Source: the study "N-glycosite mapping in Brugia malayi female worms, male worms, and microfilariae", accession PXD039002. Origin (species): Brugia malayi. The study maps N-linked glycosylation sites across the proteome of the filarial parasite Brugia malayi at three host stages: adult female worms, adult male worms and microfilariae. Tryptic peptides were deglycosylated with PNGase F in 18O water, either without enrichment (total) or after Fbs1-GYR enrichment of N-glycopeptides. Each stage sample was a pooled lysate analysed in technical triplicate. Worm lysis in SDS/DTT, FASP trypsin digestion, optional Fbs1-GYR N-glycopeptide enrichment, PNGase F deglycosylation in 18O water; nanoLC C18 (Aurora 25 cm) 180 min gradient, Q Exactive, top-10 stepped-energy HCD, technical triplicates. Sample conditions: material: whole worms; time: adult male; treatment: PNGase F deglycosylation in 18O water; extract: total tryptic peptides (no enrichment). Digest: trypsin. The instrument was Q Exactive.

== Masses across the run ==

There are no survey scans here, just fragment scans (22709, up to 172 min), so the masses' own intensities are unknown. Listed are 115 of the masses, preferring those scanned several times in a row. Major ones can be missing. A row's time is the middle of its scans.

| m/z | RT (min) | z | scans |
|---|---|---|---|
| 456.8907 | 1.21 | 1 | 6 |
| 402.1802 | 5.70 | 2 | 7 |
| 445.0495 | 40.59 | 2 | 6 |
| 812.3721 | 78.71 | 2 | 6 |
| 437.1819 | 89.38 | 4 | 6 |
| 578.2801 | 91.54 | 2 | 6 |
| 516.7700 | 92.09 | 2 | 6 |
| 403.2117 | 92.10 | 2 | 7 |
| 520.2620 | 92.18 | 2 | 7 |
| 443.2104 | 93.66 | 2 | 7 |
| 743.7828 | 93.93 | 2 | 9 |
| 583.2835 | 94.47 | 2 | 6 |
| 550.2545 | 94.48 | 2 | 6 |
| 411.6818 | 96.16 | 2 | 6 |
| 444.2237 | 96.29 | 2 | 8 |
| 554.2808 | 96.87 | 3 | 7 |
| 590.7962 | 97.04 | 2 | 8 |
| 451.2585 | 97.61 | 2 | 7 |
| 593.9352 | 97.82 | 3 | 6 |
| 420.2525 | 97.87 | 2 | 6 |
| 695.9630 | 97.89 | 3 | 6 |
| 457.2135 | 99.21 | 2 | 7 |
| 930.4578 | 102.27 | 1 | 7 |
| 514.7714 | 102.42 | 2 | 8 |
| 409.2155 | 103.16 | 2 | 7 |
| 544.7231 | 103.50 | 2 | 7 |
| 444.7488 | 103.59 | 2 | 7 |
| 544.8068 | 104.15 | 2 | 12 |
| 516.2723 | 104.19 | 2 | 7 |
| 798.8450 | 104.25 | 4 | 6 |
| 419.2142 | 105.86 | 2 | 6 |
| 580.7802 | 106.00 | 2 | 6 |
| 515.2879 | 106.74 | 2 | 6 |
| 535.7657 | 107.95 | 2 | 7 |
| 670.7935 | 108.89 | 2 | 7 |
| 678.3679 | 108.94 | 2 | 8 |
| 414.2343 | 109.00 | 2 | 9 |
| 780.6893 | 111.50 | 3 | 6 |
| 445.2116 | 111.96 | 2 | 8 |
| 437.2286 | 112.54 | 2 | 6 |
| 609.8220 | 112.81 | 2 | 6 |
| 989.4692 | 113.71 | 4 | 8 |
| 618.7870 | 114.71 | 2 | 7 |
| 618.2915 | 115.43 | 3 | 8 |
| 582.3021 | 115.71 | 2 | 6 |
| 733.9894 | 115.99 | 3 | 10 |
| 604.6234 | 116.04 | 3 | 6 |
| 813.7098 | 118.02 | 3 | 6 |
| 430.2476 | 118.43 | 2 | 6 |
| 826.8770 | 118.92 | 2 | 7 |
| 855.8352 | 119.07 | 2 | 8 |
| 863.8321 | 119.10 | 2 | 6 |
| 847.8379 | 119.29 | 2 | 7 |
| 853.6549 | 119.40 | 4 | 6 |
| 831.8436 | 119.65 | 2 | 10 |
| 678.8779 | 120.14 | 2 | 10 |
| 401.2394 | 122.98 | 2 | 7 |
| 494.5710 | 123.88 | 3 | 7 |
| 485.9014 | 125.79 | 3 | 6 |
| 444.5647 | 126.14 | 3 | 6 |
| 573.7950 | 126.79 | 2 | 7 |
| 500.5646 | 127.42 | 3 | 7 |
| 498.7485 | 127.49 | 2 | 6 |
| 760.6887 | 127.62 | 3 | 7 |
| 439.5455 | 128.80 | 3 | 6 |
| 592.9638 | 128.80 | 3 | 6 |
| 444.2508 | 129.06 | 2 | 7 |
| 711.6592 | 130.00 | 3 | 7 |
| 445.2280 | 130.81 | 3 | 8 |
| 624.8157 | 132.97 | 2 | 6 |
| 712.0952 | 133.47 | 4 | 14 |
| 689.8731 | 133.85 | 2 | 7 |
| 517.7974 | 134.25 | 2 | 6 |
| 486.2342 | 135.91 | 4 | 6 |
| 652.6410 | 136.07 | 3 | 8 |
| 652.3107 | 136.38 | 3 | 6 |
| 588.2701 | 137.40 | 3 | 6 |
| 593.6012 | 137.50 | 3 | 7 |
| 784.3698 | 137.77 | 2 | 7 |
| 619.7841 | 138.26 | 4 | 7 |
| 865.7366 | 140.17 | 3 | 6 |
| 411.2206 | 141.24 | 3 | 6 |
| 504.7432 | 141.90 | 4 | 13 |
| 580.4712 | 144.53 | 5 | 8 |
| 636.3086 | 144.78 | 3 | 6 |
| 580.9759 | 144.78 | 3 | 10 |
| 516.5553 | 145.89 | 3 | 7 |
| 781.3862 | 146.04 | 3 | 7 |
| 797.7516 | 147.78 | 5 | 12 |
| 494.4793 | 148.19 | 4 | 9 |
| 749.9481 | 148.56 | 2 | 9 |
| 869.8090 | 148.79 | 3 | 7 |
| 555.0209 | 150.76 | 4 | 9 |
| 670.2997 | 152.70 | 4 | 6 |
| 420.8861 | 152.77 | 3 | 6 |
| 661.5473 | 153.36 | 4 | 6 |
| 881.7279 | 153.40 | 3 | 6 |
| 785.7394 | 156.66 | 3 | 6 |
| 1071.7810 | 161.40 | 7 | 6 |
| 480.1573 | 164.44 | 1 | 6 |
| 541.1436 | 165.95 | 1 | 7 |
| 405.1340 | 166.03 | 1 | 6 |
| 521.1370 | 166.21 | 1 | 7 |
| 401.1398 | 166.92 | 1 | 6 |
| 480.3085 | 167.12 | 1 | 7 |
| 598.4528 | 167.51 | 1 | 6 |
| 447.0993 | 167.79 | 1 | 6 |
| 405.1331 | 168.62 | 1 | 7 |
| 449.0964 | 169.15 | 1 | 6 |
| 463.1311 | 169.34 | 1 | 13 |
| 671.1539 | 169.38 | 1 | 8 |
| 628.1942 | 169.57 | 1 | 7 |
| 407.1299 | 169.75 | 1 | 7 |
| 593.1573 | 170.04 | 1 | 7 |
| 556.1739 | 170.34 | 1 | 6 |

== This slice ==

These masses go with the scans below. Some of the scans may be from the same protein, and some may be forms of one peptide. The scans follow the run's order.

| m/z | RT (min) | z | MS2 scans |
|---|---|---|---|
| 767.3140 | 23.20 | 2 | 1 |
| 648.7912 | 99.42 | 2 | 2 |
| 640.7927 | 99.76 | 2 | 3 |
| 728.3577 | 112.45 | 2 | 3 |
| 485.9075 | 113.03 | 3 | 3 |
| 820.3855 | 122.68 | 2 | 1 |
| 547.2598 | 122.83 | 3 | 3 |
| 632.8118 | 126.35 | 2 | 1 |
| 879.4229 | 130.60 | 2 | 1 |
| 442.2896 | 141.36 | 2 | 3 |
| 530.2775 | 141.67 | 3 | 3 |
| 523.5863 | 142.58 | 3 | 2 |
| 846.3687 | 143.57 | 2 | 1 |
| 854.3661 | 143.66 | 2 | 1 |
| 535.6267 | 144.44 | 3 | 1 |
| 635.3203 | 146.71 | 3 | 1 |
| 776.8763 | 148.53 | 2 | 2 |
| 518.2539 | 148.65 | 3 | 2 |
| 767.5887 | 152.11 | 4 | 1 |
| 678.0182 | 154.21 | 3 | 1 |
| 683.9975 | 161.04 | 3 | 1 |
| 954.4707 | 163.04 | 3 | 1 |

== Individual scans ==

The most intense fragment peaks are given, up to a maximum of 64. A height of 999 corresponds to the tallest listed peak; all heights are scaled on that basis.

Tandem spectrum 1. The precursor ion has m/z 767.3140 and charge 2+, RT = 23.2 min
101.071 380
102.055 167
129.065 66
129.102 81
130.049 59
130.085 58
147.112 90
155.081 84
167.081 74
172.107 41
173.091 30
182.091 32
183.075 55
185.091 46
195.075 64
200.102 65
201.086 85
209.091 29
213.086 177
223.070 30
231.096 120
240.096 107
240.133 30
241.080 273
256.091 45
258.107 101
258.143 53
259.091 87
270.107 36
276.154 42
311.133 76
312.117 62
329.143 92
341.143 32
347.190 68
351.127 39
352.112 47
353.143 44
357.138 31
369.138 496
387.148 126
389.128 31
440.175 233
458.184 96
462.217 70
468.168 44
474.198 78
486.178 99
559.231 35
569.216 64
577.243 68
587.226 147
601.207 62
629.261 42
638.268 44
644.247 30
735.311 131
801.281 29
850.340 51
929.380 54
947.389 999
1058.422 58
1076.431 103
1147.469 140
Peptide matches:
* EEQAEPDGTDDAEK	high
Annotated peaks: y9 947.389; b3-H2O 369.138; Q immonium 101.071; b2-H2O 241.080; b4-H2O 440.175; int(PD) 213.086; a1 102.055; b5 587.226; y11 1147.469; y7 735.311; b3 387.148; a2 231.096; int(EQ-H2O) 240.096; y10 1076.431; int(EQ) 258.107; int(PDGTD) 486.178; b4 458.184; int(EQA) 329.143; y1 147.112; b2 259.091; int(AE) 201.086; y1-H2O 129.102; y9(2+) 474.198; int(EQA-H2O) 311.133; y4 462.217; y3 347.190; y5 577.243; int(QA) 200.102; b5-H2O 569.216; int(PDGTDD) 601.207; y10-H2O 1058.422; y1-NH3 130.085; int(AE-H2O) 183.075; y9-H2O 929.380; y2-H2O 258.143; y8 850.340; int(PD-CO) 185.091; y12(2+) 638.268; y12-H2O(2+) 629.261; y2 276.154; int(QA-CO) 172.107; int(PDG) 270.107; y5-H2O 559.231; int(DGTD) 389.128; int(AE-CO) 173.091

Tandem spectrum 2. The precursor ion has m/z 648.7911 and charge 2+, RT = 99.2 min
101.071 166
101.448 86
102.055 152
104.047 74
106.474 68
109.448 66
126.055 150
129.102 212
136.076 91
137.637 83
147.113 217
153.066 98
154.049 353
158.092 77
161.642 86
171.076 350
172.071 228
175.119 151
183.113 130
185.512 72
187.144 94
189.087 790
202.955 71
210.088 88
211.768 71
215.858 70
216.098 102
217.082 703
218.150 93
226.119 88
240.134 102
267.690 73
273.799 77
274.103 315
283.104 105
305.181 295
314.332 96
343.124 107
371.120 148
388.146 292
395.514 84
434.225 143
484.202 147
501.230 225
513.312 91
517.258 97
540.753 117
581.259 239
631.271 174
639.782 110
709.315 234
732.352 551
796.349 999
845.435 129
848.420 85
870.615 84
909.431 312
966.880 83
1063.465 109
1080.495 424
Peptide matches:
* SEGNLSQM[Oxidation]ESAK	high
Annotated peaks: y7 796.349; a2 189.087; b2 217.082; y7-CH4SO 732.352; y10 1080.495; b3 274.103; y8 909.431; y3 305.181; b4 388.146; y5 581.259; y6 709.315; int(GN) 172.071; b5 501.230; y1 147.113; y1-H2O 129.102; Q immonium 101.071; E immonium 102.055; b4-NH3 371.120; b5-NH3 484.202; y4 434.225; y8-CH4SO 845.435; y10(2+) 540.753; prec-H2O(2+) 639.782; y10-NH3 1063.465; int(SQ) 216.098; y5-CH4SO 517.258; y2 218.150

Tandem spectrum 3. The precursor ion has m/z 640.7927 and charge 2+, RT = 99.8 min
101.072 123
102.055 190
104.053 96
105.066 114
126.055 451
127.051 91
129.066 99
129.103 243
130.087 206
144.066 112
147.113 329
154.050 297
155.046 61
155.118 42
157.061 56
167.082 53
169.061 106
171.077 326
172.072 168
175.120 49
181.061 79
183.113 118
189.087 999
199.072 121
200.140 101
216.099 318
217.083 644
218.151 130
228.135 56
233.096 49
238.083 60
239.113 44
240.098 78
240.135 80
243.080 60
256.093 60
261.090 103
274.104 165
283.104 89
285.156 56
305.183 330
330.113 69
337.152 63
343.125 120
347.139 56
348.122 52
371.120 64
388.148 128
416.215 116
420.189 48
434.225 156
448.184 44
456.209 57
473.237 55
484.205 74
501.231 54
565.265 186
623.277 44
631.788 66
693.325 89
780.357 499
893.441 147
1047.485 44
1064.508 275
Relative to scan 2, the neutral mass is about 16.00 Da lighter. The peaks in common include that scan's b2, b3, b4, b5, y1, y2, y3 and y4. Shifted by that mass: that scan's y5 to 565.265, y6 to 693.325, y7 to 780.357, y8 to 893.441, y10 to 1064.508.
Peptide matches:
* SEGNLSQMESAK	high
Annotated peaks: a2 189.087; b2 217.083; y7 780.357; y3 305.183; y1 147.113; int(SQ) 216.099; y10 1064.508; y1-H2O 129.103; y1-NH3 130.087; E immonium 102.055; y5 565.265; int(GN) 172.072; b3 274.104; y4 434.225; y8 893.441; y2 218.151; b4 388.148; Q immonium 101.072; b2-H2O 199.072; y4-H2O 416.215; int(ME) 261.090; y2-H2O 200.140; M immonium 104.053; y6 693.325; b5-NH3 484.205; int(MES-H2O) 330.113; prec-H2O(2+) 631.788; b4-NH3 371.120; int(ME-H2O) 243.080; b3-H2O 256.093; int(GNL) 285.156; int(NL) 228.135; int(SQM) 347.139; a5 473.237; b5 501.231; int(MES) 348.122; int(ME-CO) 233.096; y10-NH3 1047.485

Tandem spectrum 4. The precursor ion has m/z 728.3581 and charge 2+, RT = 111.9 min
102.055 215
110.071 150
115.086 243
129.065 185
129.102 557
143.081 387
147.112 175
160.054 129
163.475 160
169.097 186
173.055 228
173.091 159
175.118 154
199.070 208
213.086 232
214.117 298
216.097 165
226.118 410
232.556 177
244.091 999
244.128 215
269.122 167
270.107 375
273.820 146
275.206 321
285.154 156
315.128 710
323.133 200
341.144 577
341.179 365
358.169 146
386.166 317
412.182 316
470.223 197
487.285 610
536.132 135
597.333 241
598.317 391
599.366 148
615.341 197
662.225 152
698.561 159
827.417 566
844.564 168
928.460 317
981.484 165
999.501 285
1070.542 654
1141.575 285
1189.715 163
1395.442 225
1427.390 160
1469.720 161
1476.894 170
Peptide matches:
* GDAAAAATPDQPDKK	high
Annotated peaks: b3 244.091; b4 315.128; y10 1070.542; y4 487.285; int(PDQ) 341.144; y7 827.417; y1-H2O 129.102; int(QP) 226.118; y5-NH3 598.317; int(AA) 143.081; int(PDK) 341.179; y2 275.206; b5 386.166; y8 928.460; int(AAA) 214.117; y11 1141.575; y9 999.501; int(AA-CO) 115.086; y5-H2O 597.333; int(PD) 213.086; b2 173.055; int(DK) 244.128; y5 615.341; y1 147.112; a3 216.097; int(AT) 173.091; int(AAAA) 285.154; a5 358.169

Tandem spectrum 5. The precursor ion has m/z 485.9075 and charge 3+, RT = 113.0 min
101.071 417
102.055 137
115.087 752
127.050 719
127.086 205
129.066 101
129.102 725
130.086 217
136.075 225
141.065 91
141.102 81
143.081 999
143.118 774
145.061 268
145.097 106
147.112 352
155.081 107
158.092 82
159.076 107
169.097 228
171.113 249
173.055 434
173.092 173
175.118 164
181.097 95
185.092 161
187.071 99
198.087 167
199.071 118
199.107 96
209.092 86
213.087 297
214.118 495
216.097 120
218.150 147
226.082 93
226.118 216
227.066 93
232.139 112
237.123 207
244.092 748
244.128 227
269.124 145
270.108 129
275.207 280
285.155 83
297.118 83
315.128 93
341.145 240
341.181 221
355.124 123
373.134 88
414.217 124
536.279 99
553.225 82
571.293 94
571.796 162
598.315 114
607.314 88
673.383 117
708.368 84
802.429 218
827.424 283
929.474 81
Same neutral mass as scan 4, at another charge. The peaks in common include that scan's b2, b3, b4, y1, y2 and y7.
Peptide matches:
* GDAAAAATPDQPDKK	fairly high
Annotated peaks: b3 244.092; y1-H2O 129.102; int(AAA) 214.118; b2 173.055; Q immonium 101.071; y1 147.112; y7 827.424; y2 275.207; a2 145.061; int(PDQ) 341.145; int(AAT) 244.128; int(PDK) 341.181; y1-NH3 130.086; int(AAT-H2O) 226.118; y7(2+) 414.217; a3 216.097; y5-NH3 598.315; y11(2+) 571.293; b3-H2O 226.082; b4 315.128; b4-H2O 297.118; int(AAAA) 285.155; int(PDQPD) 553.225

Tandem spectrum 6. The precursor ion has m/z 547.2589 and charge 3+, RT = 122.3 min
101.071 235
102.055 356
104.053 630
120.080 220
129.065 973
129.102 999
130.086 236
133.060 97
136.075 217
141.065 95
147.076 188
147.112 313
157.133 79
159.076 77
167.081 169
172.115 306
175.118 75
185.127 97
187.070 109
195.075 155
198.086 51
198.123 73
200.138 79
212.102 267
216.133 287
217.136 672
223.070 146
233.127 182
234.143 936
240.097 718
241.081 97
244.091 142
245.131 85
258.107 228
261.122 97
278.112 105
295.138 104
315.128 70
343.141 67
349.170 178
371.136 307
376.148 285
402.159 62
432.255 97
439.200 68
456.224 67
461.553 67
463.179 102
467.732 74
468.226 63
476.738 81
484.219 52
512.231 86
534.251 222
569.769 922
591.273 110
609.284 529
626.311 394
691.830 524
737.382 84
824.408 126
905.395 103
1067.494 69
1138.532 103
Peptide matches:
* EQMIADQSKPYDSK	high
Annotated peaks: y1-H2O 129.102; y2 234.143; y10(2+) 569.769; b2-H2O 240.097; int(MI-CO) 217.136; M immonium 104.053; y5 609.284; y12(2+) 691.830; y11(2+) 626.311; a1 102.055; y1 147.112; b3-H2O 371.136; y2-H2O 216.133; int(PYD) 376.148; y1-NH3 130.086; Q immonium 101.071; b2 258.107; y9(2+) 534.251; Y immonium 136.075; int(PY-CO) 233.127; y3 349.170; int(DQ) 244.091; y7 824.408; y5-H2O 591.273; int(AD) 187.070; y10 1138.532; int(PYDS) 463.179; int(PY) 261.122; int(IA) 185.127; b2-NH3 241.081; y4 512.231; int(MI) 245.131; y6 737.382; y8(2+) 476.738; int(IA-CO) 157.133; int(AD-CO) 159.076; y8-H2O(2+) 467.732; int(ADQ) 315.128; y9 1067.494; y12(3+) 461.553; y8-NH3(2+) 468.226; int(ADQS) 402.159; b4-H2O 484.219

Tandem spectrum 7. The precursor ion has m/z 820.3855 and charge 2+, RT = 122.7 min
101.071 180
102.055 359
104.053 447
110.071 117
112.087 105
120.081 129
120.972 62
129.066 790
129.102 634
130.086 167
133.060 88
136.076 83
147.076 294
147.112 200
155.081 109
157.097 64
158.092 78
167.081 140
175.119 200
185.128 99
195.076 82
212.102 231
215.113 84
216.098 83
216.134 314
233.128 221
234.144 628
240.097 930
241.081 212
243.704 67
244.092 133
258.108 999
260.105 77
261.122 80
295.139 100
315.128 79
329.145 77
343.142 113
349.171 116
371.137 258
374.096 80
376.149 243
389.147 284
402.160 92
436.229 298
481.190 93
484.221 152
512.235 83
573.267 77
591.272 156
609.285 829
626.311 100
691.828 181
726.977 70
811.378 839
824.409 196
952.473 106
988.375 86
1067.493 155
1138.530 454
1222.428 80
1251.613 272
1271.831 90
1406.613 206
Same neutral mass as scan 6, at another charge and at about the same time. Recurring here: scan 6's y3, y4, y5, y7, y9, y10, y11(2+) and y12(2+).
Peptide matches:
* EQMIADQSKPYDSK	high
Annotated peaks: b2 258.108; b2-H2O 240.097; prec-H2O(2+) 811.378; y5 609.285; y1-H2O 129.102; y2 234.144; y10 1138.530; M immonium 104.053; a1 102.055; y2-H2O 216.134; b3 389.147; y11 1251.613; b3-H2O 371.137; int(PYD) 376.149; int(PY-CO) 233.128; b2-NH3 241.081; b12 1406.613; y1 147.112; y7 824.409; y12(2+) 691.828; Q immonium 101.071; y1-NH3 130.086; y5-H2O 591.272; y9 1067.493; b4-H2O 484.221; int(DQ) 244.092; y3 349.171; y8 952.473; y11(2+) 626.311; int(IA) 185.128; int(ADQS) 402.160; Y immonium 136.076; int(QS) 216.098; y4 512.235; int(PY) 261.122; int(ADQ) 315.128; b5 573.267; int(QM) 260.105

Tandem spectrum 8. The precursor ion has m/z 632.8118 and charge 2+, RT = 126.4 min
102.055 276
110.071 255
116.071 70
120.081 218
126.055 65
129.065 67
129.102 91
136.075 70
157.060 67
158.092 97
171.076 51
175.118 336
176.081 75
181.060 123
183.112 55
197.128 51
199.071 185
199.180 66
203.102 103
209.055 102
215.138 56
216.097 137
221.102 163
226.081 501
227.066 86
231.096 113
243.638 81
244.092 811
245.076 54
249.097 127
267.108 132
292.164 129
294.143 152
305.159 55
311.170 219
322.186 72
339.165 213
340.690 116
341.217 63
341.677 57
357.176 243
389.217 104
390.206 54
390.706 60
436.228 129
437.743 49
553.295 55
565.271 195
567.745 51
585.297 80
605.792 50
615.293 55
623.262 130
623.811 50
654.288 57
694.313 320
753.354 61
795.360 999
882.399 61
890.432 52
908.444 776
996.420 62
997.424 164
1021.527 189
Peptide matches:
* ENILTEENFR	high
Annotated peaks: y6 795.360; b2 244.092; y7 908.444; b2-H2O 226.081; y1 175.118; y5 694.313; a1 102.055; b3 357.176; F immonium 120.081; b3-H2O 339.165; y4 565.271; y8 1021.527; a2 216.097; y3 436.228; int(TE) 231.096; int(TE-CO) 203.102; y1-NH3 158.092; b2-NH3 227.066; y2 322.186; int(NIL) 341.217; int(LT) 215.138; y2-NH3 305.159; b5-H2O 553.295; y7-H2O 890.432; int(LT-H2O) 197.128; prec-H2O(2+) 623.811

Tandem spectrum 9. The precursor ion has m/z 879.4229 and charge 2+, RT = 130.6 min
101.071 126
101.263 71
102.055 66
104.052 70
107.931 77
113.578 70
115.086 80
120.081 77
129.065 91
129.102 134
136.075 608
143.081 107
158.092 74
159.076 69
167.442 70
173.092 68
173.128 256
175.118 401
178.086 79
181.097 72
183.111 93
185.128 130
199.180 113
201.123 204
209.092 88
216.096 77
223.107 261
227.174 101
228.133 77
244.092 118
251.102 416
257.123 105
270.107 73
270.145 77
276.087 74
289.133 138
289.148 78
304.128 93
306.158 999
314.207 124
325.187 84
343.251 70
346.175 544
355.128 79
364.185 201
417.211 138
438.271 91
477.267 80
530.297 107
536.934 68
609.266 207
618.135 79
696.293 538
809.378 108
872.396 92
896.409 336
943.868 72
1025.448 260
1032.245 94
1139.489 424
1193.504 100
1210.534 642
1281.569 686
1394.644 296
Peptide matches:
* YSILAANESISSTDMR	high
Annotated peaks: y2 306.158; y12 1281.569; y11 1210.534; Y immonium 136.075; b3-H2O 346.175; y6 696.293; y10 1139.489; b2 251.102; y1 175.118; y8 896.409; y13 1394.644; a2 223.107; y9 1025.448; int(SI-CO) 173.128; y5 609.266; int(SI) 201.123; b3 364.185; y2-NH3 289.133; int(LA) 185.128; int(SIL) 314.207; int(NE) 244.092; int(IL-CO) 199.180; y7 809.378; b5-H2O 530.297; int(AA) 143.081; int(AAN) 257.123; int(IL) 227.174; y11-NH3 1193.504; int(SI-H2O) 183.111; b4 477.267; int(AA-CO) 115.086; int(NE-CO) 216.096; y1-NH3 158.092; M immonium 104.052; E immonium 102.055

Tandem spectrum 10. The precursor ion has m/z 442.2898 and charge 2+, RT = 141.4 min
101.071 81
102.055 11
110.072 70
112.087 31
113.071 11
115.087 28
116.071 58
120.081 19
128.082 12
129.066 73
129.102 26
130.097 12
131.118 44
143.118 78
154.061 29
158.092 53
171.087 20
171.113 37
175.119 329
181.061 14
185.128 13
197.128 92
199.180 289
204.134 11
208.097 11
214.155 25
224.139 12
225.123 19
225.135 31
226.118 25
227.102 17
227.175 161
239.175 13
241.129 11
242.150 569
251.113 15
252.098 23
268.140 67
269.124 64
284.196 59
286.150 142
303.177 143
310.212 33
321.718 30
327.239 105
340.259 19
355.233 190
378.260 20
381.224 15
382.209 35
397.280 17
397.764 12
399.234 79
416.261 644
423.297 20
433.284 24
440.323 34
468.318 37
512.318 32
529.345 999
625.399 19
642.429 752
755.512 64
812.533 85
Peptide matches:
* AGLLILQR	high
Annotated peaks: y4 529.345; y5 642.429; y3 416.261; b3 242.150; y1 175.119; int(LL-CO) 199.180; b4 355.233; int(LL) 227.175; y2 303.177; y2-NH3 286.150; a4 327.239; y7 812.533; a2 101.071; y3-NH3 399.234; int(GL-CO) 143.118; b2 129.066; y6 755.512; int(GLL) 284.196; y1-NH3 158.092; int(GL) 171.113; b5 468.318; a5 440.323; y4-NH3 512.318; R-NH3 immonium 112.087; y5(2+) 321.718; a3 214.155; prec-H2O(2+) 433.284; y6(2+) 378.260; int(LLI) 340.259; y5-NH3 625.399; int(GLLI) 397.280; b3-H2O 224.139

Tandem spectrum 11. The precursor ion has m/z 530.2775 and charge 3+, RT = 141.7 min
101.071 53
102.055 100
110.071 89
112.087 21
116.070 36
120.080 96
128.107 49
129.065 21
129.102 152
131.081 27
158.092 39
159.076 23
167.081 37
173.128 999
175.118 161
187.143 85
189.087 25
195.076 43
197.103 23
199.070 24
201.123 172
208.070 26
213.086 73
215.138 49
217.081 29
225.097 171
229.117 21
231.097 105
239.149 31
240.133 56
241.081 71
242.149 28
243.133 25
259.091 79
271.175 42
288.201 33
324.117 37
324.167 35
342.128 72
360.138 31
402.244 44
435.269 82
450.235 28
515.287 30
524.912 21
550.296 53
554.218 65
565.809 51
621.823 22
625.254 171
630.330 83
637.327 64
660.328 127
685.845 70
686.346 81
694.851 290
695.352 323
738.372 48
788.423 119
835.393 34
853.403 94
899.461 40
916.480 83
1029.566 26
Peptide matches:
* SLEETLQKEENLR	high
Annotated peaks: a2 173.128; y11(2+) iso1 695.352; y11(2+) 694.851; b2 201.123; y1 175.118; y5 660.328; y6 788.423; int(ET) 231.097; E immonium 102.055; int(TL-CO) 187.143; y10(2+) 630.330; y7 916.480; y11-H2O(2+) iso1 686.346; int(EE) 259.091; int(ET-H2O) 213.086; int(EET-H2O) 342.128; int(EE-H2O) 241.081; y11-H2O(2+) 685.845; Q immonium 101.071; y9(2+) 565.809; int(TL) 215.138; y3 402.244; y2-NH3 271.175; y7-NH3 899.461; y1-NH3 158.092; y2 288.201; int(EET) 360.138; y8(2+) 515.287; y7-NH3(2+) 450.235; int(LQ) 242.149; y8 1029.566; int(LE) 243.133; y10-NH3(2+) 621.823; R-NH3 immonium 112.087
Looks chimeric with: SHVDDAIDTSDFIR [z=3] - b2 225.097; b3 324.167; y3 435.269; y4 550.296; b5 554.218; b6 625.254; y5 637.327; y6 738.372; y7 853.403

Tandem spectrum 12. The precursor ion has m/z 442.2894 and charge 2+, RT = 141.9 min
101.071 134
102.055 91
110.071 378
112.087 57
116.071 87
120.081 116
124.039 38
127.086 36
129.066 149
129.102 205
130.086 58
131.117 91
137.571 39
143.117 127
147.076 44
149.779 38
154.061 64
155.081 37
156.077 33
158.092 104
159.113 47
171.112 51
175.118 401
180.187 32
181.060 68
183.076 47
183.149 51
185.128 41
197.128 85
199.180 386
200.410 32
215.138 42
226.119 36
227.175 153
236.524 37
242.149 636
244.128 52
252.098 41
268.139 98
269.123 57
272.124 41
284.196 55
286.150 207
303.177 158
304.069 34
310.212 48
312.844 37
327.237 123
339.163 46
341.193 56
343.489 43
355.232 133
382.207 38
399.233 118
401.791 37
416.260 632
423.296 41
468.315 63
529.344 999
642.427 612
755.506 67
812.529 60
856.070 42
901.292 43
Same precursor as scan 10. Shared peaks include that scan's b5, y1, y2, y3, y4, y5, y6 and y7.
Peptide matches:
* AGLLILQR	high
Annotated peaks: y4 529.344; b3 242.149; y3 416.260; y5 642.427; y1 175.118; int(LL-CO) 199.180; y2-NH3 286.150; y2 303.177; int(LL) 227.175; b2 129.066; a2 101.071; b4 355.232; int(GL-CO) 143.117; a4 327.237; y3-NH3 399.233; y1-NH3 158.092; y6 755.506; b5 468.315; y7 812.529; R-NH3 immonium 112.087; int(GLL) 284.196; int(GL) 171.112

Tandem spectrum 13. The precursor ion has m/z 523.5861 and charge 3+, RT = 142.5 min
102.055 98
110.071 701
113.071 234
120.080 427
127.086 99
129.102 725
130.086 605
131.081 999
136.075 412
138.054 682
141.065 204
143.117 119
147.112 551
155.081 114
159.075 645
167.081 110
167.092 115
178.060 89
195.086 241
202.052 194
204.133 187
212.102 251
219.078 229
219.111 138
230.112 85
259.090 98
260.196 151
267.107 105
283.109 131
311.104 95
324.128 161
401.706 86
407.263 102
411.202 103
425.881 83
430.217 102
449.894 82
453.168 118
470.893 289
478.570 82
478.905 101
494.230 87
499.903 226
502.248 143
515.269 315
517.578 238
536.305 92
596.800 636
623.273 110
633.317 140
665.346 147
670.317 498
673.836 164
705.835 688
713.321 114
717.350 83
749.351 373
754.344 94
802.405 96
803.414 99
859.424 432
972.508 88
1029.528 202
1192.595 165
Peptide matches:
* ASAM[Oxidation]YGIGHEEFLK	high
Annotated peaks: a2 131.081; y1-H2O 129.102; H immonium 110.071; y12(2+) 705.835; b2 159.075; y10(2+) 596.800; y1-NH3 130.086; y1 147.112; y11(2+) 670.317; y7 859.424; F immonium 120.080; Y immonium 136.075; y13(2+) 749.351; y9(2+) 515.269; y12(3+) 470.893; b3-H2O 212.102; int(GH) 195.086; prec-H2O(3+) 517.578; int(AM[Oxidation]) 219.078; y13(3+) 499.903; b2-H2O 141.065; y9 1029.528; y3(2+) 204.133; y10 1192.595; y12-CH4SO(2+) 673.836; int(GHE) 324.128; y2 260.196; y5 665.346; prec-CH4SO(3+) 502.248; int(M[Oxidation]Y-CO) 283.109; int(GHEE) 453.168; int(GH-CO) 167.092; int(HE) 267.107; y7(2+) 430.217; y3 407.263; y6 iso1 803.414; E immonium 102.055; int(EE) 259.090; y6 802.405; int(M[Oxidation]Y) 311.104; y4 536.305; y8 972.508; y6(2+) 401.706; b3 230.112; y13-CH4SO(2+) 717.350

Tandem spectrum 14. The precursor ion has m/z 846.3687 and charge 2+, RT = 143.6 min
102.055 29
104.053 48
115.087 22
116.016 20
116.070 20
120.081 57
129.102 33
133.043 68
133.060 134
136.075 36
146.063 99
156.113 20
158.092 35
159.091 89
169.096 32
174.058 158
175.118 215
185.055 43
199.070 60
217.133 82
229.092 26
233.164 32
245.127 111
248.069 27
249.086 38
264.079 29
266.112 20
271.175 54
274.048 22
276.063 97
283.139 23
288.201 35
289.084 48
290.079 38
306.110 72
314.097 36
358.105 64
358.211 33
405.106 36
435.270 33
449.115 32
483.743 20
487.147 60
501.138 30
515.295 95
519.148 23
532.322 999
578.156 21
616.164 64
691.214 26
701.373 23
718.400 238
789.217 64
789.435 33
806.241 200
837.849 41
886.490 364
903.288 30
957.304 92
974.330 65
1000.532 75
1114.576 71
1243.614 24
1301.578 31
Peptide matches:
* [Acetyl]-MDC[Carbamidomethyl]ENNPAWPFLR	high
Annotated peaks: y4 532.322; y7 886.490; y5 718.400; y1 175.118; b6 806.241; b1 174.058; int(PF) 245.127; a1 146.063; int(DC[Carbamidomethyl]) 276.063; y4-NH3 515.295; b8-NH3 957.304; W immonium 159.091; int(PF-CO) 217.133; y8 1000.532; y9 1114.576; C(cam) immonium 133.043; b8 974.330; b6-NH3 789.217; F immonium 120.081; y2-NH3 271.175; M immonium 104.053; b2 289.084; prec-NH3(2+) 837.849; int(C[Carbamidomethyl]E) 290.079; int(DC[Carbamidomethyl]E) 405.106; y1-NH3 158.092; y2 288.201; y3 435.270; y6 789.435; int(PFL) 358.211; int(PA) 169.096; b3 449.115; b7 903.288; E immonium 102.055; int(DC[Carbamidomethyl]-CO) 248.069; int(NN) 229.092; y10 1243.614; y5-NH3 701.373; int(NPA) 283.139; int(DC[Carbamidomethyl]EN) 519.148; b4 578.156

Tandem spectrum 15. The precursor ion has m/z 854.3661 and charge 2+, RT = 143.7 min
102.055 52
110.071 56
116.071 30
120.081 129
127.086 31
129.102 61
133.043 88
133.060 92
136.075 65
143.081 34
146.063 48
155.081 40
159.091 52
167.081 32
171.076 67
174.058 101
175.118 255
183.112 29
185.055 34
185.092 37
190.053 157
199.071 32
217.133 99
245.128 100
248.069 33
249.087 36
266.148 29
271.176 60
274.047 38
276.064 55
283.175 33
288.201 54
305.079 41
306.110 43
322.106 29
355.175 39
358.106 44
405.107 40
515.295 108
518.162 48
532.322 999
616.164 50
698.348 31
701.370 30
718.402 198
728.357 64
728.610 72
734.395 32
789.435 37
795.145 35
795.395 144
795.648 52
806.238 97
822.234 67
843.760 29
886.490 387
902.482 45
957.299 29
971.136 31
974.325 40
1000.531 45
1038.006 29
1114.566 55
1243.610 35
Compared with scan 14, the neutral mass is about 15.99 Da heavier. Shared peaks include scan 14's y2, y4, y5, y6, y7, y8, y9 and y10. Moved by the same mass: that scan's b1 to 190.053, b2 to 305.079, b6 to 822.234.
Peptide matches:
* [Acetyl]-M[Oxidation]DC[Carbamidomethyl]ENNPAWPFLR	high
Annotated peaks: y4 532.322; y7 886.490; y1 175.118; y5 718.402; b1 190.053; F immonium 120.081; y4-NH3 515.295; int(PF) 245.128; int(PF-CO) 217.133; C(cam) immonium 133.043; b6 822.234; y2-NH3 271.176; y9 1114.566; int(DC[Carbamidomethyl]) 276.064; y2 288.201; W immonium 159.091; E immonium 102.055; int(C[Carbamidomethyl]ENN) 518.162; y8 1000.531; b2 305.079; int(DC[Carbamidomethyl]E) 405.107; int(PAW) 355.175; y6 789.435; y10 1243.610; int(DC[Carbamidomethyl]-CO) 248.069; y5-NH3 701.370

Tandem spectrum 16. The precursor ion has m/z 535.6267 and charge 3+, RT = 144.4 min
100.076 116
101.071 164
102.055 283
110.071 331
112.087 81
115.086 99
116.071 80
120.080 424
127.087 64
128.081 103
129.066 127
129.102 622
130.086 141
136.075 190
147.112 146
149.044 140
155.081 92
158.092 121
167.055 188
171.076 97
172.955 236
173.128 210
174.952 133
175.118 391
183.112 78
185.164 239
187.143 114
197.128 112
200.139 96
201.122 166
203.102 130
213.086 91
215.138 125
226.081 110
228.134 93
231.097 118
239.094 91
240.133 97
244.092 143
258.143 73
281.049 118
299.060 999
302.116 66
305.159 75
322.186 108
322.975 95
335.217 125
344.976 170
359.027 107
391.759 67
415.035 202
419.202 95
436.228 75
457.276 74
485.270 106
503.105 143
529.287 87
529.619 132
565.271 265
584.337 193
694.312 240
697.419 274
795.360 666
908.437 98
Against scan 8, the neutral mass is about 340.25 Da heavier. The peaks in common include scan 8's y1, y2, y3, y4, y5, y6 and y7. Shifted by that mass: scan 8's b2 to 584.337 (b5 here), b3 to 697.419 (b6 here).
Peptide matches:
* IVKENILTEENFR	high
Annotated peaks: y6 795.360; F immonium 120.080; y1 175.118; E immonium 102.055; b6 697.419; y4 565.271; y5 694.312; a2 185.164; b5 584.337; prec-H2O(3+) 529.619; y1-NH3 158.092; y2 322.186; int(KENI) 485.270; y7 908.437; y3-NH3 419.202; R-NH3 immonium 112.087; y2-NH3 305.159; y3 436.228

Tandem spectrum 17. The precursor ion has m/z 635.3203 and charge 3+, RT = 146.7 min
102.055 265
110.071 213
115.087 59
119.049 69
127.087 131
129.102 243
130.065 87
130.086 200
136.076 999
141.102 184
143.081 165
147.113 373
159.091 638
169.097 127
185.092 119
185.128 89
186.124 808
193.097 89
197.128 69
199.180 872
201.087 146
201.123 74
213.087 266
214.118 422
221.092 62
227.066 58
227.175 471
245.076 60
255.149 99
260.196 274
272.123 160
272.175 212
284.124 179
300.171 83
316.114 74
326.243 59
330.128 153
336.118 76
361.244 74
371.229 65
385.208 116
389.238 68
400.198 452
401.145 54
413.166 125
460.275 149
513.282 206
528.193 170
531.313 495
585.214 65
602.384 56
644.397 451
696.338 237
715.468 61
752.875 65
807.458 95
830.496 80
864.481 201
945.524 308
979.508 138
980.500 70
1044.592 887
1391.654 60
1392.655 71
Peptide matches:
* NVWIPDAEDGYIAAEIK	high
Annotated peaks: Y immonium 136.076; a2 186.124; W immonium 159.091; y5 531.313; b3 400.198; y6 644.397; b2 214.118; y1 147.113; y2 260.196; int(PD) 213.087; E immonium 102.055; y1-H2O 129.102; y13(2+) 696.338; int(WI-CO) 272.175; b4 513.282; y8 864.481; y1-NH3 130.086; int(PDA) 284.124; int(PDAED) 528.193; int(AA) 143.081; int(AAE) 272.123; y4 460.275; int(AE) 201.087; y9 979.508; int(PDAE) 413.166; int(PD-CO) 185.092; int(IAAE) 385.208; y7 807.458; int(IA) 185.128; int(GY-CO) 193.097; int(WI) 300.171; int(DGY) 336.118; int(DAE) 316.114; y13 iso1 1392.655; y3 389.238; y14(2+) 752.875; int(PDAEDG) 585.214; y3-H2O 371.229; int(GY) 221.092; y13 1391.654; int(ED) 245.076; int(AA-CO) 115.087; int(ED-H2O) 227.066

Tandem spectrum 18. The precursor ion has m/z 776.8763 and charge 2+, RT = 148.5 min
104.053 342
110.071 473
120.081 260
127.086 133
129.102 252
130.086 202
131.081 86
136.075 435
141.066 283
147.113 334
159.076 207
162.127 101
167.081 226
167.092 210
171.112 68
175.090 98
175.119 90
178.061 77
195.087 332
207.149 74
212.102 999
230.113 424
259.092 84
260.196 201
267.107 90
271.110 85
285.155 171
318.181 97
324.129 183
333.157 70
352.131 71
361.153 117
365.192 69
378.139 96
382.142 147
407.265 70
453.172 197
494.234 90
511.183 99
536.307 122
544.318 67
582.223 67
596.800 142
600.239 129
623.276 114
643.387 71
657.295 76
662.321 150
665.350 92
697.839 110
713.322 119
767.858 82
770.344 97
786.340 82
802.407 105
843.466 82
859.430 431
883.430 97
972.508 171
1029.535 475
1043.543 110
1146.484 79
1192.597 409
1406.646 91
Relative to scan 13, the neutral mass is about 16.00 Da lighter. The peaks in common include that scan's y4, y5, y6, y7, y8, y9, y10 and y10(2+). Shifted by that mass, divided by the ion's charge: that scan's y11(2+) to 662.321, y12(2+) to 697.839.
Peptide matches:
* ASAMYGIGHEEFLK	high
Annotated peaks: b3-H2O 212.102; y9 1029.535; H immonium 110.071; Y immonium 136.075; y7 859.430; b3 230.113; y10 1192.597; M immonium 104.053; y1 147.113; int(GH) 195.087; b2-H2O 141.066; F immonium 120.081; y1-H2O 129.102; int(GH-CO) 167.092; b2 159.076; y1-NH3 130.086; y2 260.196; int(GHEE) 453.172; int(GHE) 324.129; y8 972.508; y11(2+) 662.321; y10(2+) 596.800; y4 536.307; b4 361.153; y12(2+) 697.839; y6 802.407; y5 665.350; b13 1406.646; int(HE) 267.107; a2 131.081; int(EE) 259.092; b11 1146.484; int(MYG) 352.131; y3 407.265; a4 333.157; int(GIGH) 365.192; int(GI) 171.112

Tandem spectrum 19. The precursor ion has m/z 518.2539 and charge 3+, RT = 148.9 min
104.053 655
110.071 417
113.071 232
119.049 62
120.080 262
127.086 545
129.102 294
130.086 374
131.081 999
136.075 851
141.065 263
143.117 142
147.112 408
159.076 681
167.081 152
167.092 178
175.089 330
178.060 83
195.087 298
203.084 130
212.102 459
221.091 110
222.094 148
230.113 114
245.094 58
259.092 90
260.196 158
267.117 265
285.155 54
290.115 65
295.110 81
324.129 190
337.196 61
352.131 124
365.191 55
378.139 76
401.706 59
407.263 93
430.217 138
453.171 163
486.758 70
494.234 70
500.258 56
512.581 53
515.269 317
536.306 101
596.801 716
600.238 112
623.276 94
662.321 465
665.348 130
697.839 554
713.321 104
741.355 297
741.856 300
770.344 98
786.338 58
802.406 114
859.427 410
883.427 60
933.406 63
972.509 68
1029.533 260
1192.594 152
The same neutral mass as scan 18, at another charge and at about the same time. Shared peaks include that scan's y6, y7, y8, y9, y10, y10(2+), y11(2+) and y12(2+).
Peptide matches:
* ASAMYGIGHEEFLK	high
Annotated peaks: a2 131.081; Y immonium 136.075; y10(2+) 596.801; b2 159.076; M immonium 104.053; y12(2+) 697.839; y11(2+) 662.321; b3-H2O 212.102; H immonium 110.071; y7 859.427; y1 147.112; y1-NH3 130.086; int(AM-CO) 175.089; y9(2+) 515.269; y13(2+) iso1 741.856; int(GH) 195.087; y13(2+) 741.355; y1-H2O 129.102; int(MY-CO) 267.117; b2-H2O 141.065; F immonium 120.080; y9 1029.533; int(GHE) 324.129; int(GH-CO) 167.092; int(GHEE) 453.171; y2 260.196; y10 1192.594; y7(2+) 430.217; int(AM) 203.084; y5 665.348; int(MYG) 352.131; b3 230.113; y6 802.406; int(YG) 221.091; y4 536.306; y3 407.263; int(EE) 259.092; int(MY) 295.110; y8(2+) 486.758; y8 972.509; int(SAM) 290.115; y6(2+) 401.706; int(GIGH) 365.191

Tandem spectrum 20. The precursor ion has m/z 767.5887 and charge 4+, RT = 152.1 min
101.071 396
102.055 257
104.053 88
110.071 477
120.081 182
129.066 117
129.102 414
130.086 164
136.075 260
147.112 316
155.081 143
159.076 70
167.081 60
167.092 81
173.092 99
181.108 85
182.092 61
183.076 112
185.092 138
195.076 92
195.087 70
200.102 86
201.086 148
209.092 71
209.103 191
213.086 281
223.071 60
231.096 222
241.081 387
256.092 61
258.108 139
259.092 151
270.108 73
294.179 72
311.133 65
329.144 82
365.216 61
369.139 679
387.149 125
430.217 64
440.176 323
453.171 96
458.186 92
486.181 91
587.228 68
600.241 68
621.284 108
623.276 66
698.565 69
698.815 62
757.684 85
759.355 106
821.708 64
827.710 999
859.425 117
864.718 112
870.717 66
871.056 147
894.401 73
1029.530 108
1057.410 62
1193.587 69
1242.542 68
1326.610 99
Relative to scan 19, the neutral mass is about 1514.59 Da heavier. Recurring here: scan 19's y1, y7, y7(2+) and y9.
Peptide matches:
* EEQAEPDGTDDAEKASAMYGIGHEEFLK	fairly high
Annotated peaks: y23(3+) 827.710; b3-H2O 369.139; H immonium 110.071; y1-H2O 129.102; Q immonium 101.071; b2-H2O 241.081; b4-H2O 440.176; y1 147.112; int(PD) 213.086; Y immonium 136.075; a1 102.055; a2 231.096; F immonium 120.081; y1-NH3 130.086; b2 259.092; int(AE) 201.086; y24(3+) iso1 871.056; int(EQ) 258.108; int(PD-CO) 185.092; b3 387.149; y7 859.425; int(AE-H2O) 183.076; y9 1029.530; int(AE-CO) 173.092; int(GHEE) 453.171; b4 458.186; int(PDGTD) 486.181; M immonium 104.053; int(QA) 200.102; int(EQA) 329.144; int(GH-CO) 167.092; y25(3+) 894.401; int(PDG) 270.108; int(GT) 159.076; int(GH) 195.087; b5 587.228; y24(3+) 870.717; int(EQA-H2O) 311.133; y7(2+) 430.217

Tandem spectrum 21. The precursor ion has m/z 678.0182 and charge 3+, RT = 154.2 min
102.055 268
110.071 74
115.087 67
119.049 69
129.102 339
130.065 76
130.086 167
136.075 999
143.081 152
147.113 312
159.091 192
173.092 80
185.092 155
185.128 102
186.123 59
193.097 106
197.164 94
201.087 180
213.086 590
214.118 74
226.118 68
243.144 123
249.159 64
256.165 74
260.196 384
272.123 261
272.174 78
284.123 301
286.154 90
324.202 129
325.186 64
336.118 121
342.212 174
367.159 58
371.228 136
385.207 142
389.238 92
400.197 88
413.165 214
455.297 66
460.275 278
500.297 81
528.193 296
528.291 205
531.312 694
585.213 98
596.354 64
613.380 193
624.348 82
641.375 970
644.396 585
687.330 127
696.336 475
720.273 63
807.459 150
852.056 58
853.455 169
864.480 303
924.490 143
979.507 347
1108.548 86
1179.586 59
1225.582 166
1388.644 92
Relative to scan 17, the neutral mass is about 128.09 Da heavier. Recurring here: scan 17's y3, y4, y5, y6, y7, y8, y9 and y13(2+). Shifted by that mass: that scan's b2 to 342.212 (b3 here), b3 to 528.291 (b4 here), b4 to 641.375 (b5 here).
Peptide matches:
* KNVWIPDAEDGYIAAEIK	high
Annotated peaks: Y immonium 136.075; b5 641.375; y5 531.312; int(PD) 213.086; y6 644.396; y13(2+) 696.336; y2 260.196; y9 979.507; y1-H2O 129.102; y1 147.113; y8 864.480; int(PDA) 284.123; int(PDAED) 528.193; y4 460.275; E immonium 102.055; int(AAE) 272.123; int(PDAE) 413.165; b4 528.291; a5 613.380; W immonium 159.091; int(AE) 201.087; b3 342.212; b7 853.455; y1-NH3 130.086; b11 1225.582; int(PD-CO) 185.092; int(AA) 143.081; y7 807.459; b8 924.490; int(IAAE) 385.207; y3-H2O 371.228; b3-H2O 324.202; y13-H2O(2+) 687.330; b2 243.144; int(DGY) 336.118; int(IA) 185.128; int(PDAEDG) 585.213; y3 389.238; b12 1388.644; int(VW) 286.154; int(NVW) 400.197; y10 1108.548; b5-NH3 624.348; a4 500.297; int(AE-CO) 173.092; int(NV) 214.118; int(IAA) 256.165; b2-NH3 226.118; int(AA-CO) 115.087; b3-NH3 325.186; int(NV-CO) 186.123; y11 1179.586

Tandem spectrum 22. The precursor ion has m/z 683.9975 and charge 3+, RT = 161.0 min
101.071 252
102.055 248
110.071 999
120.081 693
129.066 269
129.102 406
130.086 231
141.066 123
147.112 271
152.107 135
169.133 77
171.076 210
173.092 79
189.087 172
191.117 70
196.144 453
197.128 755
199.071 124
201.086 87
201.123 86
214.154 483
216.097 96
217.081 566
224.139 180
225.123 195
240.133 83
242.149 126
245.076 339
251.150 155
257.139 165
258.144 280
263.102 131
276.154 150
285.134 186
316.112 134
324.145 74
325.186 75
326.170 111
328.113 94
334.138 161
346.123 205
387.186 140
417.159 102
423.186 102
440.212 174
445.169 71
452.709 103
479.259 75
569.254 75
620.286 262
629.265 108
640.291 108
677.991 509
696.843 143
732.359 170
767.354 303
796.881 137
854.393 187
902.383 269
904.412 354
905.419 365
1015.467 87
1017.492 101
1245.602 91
Peptide matches:
* QLTDEAFDILHFSQEEK	high
Annotated peaks: H immonium 110.071; F immonium 120.081; int(TD) 217.081; prec-H2O(3+) 677.991; a2 214.154; y1-H2O 129.102; y7 iso1 905.419; y7 904.412; int(DE) 245.076; y6 767.354; y2-H2O 258.144; y1 147.112; b8-H2O 902.383; y5 620.286; a1 101.071; E immonium 102.055; y1-NH3 130.086; int(TDE) 346.123; b2-NH3 225.123; y14(2+) 854.393; int(HF) 285.134; b2-H2O 224.139; b4-H2O 440.212; int(TD-CO) 189.087; y12(2+) 732.359; int(HF-CO) 257.139; int(AFD) 334.138; int(LH) 251.150; y2 276.154; y11(2+) 696.843; y3-H2O 387.186; y13(2+) 796.881; int(DEA) 316.112; int(FD) 263.102; b2 242.149; int(TD-H2O) 199.071; b3-NH3 326.170; b6-H2O 640.291; y7(2+) 452.709; int(TDEA) 417.159; y8 1017.492; int(SQ) 216.097; int(TDE-H2O) 328.113; y10 1245.602; b9-H2O 1015.467; int(EA) 201.086; int(EA-CO) 173.092; b5-H2O 569.254; int(DILH) 479.259; b3-H2O 325.186

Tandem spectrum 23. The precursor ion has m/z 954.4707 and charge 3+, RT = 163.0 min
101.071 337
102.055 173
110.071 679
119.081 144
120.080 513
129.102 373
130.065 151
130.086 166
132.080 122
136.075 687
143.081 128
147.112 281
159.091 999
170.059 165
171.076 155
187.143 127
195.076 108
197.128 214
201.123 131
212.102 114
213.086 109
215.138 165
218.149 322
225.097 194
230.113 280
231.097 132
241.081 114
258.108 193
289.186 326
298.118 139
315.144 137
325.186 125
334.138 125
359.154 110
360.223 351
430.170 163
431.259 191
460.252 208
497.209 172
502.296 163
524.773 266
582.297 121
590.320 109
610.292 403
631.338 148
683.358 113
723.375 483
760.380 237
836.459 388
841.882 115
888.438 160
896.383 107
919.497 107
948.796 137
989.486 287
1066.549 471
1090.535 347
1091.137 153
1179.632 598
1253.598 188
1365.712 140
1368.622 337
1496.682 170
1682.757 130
Peptide matches:
* HSTGNLLLTEIWQDYTTQEEAAAAAK	high
Annotated peaks: W immonium 159.091; Y immonium 136.075; H immonium 110.071; b11 1179.632; b7 723.375; b10 1066.549; b6 610.292; b8 836.459; y1-H2O 129.102; y4 360.223; y11 1090.535; Q immonium 101.071; y13 1368.622; y3 289.186; y2 218.149; y10 989.486; y1 147.112; int(TQ) 230.113; b10-H2O(2+) 524.773; y8 760.380; int(LT-H2O) 197.128; b9-H2O(2+) 460.252; b2 225.097; int(QE) 258.108; y5 431.259; y12 1253.598; E immonium 102.055; b5 497.209; y14 1496.682; y1-NH3 130.086; int(LT) 215.138; y6 502.296; int(WQD) 430.170; y9 888.438; y7 631.338; b12 1365.712; prec-NH3(3+) 948.796; int(WQ) 315.144; int(TE) 231.097; y2-NH3 201.123; y15 1682.757; int(AA) 143.081; int(LT-CO) 187.143; a6 582.297; y15(2+) 841.882; int(TQ-H2O) 212.102; b12(2+) 683.358; int(TQE) 359.154; b11(2+) 590.320; int(TE-H2O) 213.086; b9-H2O 919.497

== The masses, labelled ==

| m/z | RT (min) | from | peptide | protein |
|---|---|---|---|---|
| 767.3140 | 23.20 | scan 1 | EEQAEPDGTDDAEK | Myosin heavy chain B (MHC B), putative (A0A4E9FJB5) |
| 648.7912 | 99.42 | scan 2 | SEGNLSQM[Oxidation]ESAK | Myosin heavy chain B (MHC B), putative (A0A4E9FJB5) |
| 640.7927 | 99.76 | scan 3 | SEGNLSQMESAK | Myosin heavy chain B (MHC B), putative (A0A4E9FJB5) |
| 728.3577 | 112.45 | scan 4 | GDAAAAATPDQPDKK | Myosin heavy chain B (MHC B), putative (A0A4E9FJB5) |
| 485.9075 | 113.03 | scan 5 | GDAAAAATPDQPDKK | Myosin heavy chain B (MHC B), putative (A0A4E9FJB5) |
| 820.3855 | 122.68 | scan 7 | EQMIADQSKPYDSK | Myosin heavy chain B (MHC B), putative (A0A4E9FJB5) |
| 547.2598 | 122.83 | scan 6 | EQMIADQSKPYDSK | Myosin heavy chain B (MHC B), putative (A0A4E9FJB5) |
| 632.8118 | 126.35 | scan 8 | ENILTEENFR | Myosin heavy chain B (MHC B), putative (A0A4E9FJB5) |
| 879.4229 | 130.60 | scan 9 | YSILAANESISSTDMR | Myosin heavy chain B (MHC B), putative (A0A4E9FJB5) |
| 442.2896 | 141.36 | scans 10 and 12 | AGLLILQR | Myosin heavy chain B (MHC B), putative (A0A4E9FJB5) |
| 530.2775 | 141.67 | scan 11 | SLEETLQKEENLR | Myosin heavy chain B (MHC B), putative (A0A4E9FJB5) |
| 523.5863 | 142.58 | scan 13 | ASAM[Oxidation]YGIGHEEFLK | Myosin heavy chain B (MHC B), putative (A0A4E9FJB5) |
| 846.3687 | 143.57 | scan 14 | [Acetyl]-MDC[Carbamidomethyl]ENNPAWPFLR | Myosin heavy chain B (MHC B), putative (A0A4E9FJB5) |
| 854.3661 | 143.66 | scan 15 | [Acetyl]-M[Oxidation]DC[Carbamidomethyl]ENNPAWPFLR | Myosin heavy chain B (MHC B), putative (A0A4E9FJB5) |
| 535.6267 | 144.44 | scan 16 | IVKENILTEENFR | Myosin heavy chain B (MHC B), putative (A0A4E9FJB5) |
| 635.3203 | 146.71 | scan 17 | NVWIPDAEDGYIAAEIK | Myosin heavy chain B (MHC B), putative (A0A4E9FJB5) |
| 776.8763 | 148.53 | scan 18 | ASAMYGIGHEEFLK | Myosin heavy chain B (MHC B), putative (A0A4E9FJB5) |
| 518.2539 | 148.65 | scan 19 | ASAMYGIGHEEFLK | Myosin heavy chain B (MHC B), putative (A0A4E9FJB5) |
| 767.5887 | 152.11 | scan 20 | EEQAEPDGTDDAEKASAMYGIGHEEFLK | Myosin heavy chain B (MHC B), putative (A0A4E9FJB5) |
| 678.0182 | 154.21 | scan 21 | KNVWIPDAEDGYIAAEIK | Myosin heavy chain B (MHC B), putative (A0A4E9FJB5) |
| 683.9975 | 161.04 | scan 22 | QLTDEAFDILHFSQEEK | Myosin heavy chain B (MHC B), putative (A0A4E9FJB5) |
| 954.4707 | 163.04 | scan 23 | HSTGNLLLTEIWQDYTTQEEAAAAAK | Myosin heavy chain B (MHC B), putative (A0A4E9FJB5) |

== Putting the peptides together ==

- Scans 1, 2, 3, 4, 5, 6, 7, 8, 9, 10, 11, 12, 13, 14, 15, 16, 17, 18, 19, 20, 21, 22 and 23: 16 peptides of Myosin heavy chain B (MHC B), putative (Bm3307, A0A4E9FJB5). These scans cover residues 1-13, 17-48, 201-215, 333-349, 373-400, 616-641, 734-749, 759-771, 823-830, 872-884 and 915-926 of its 1970 residues.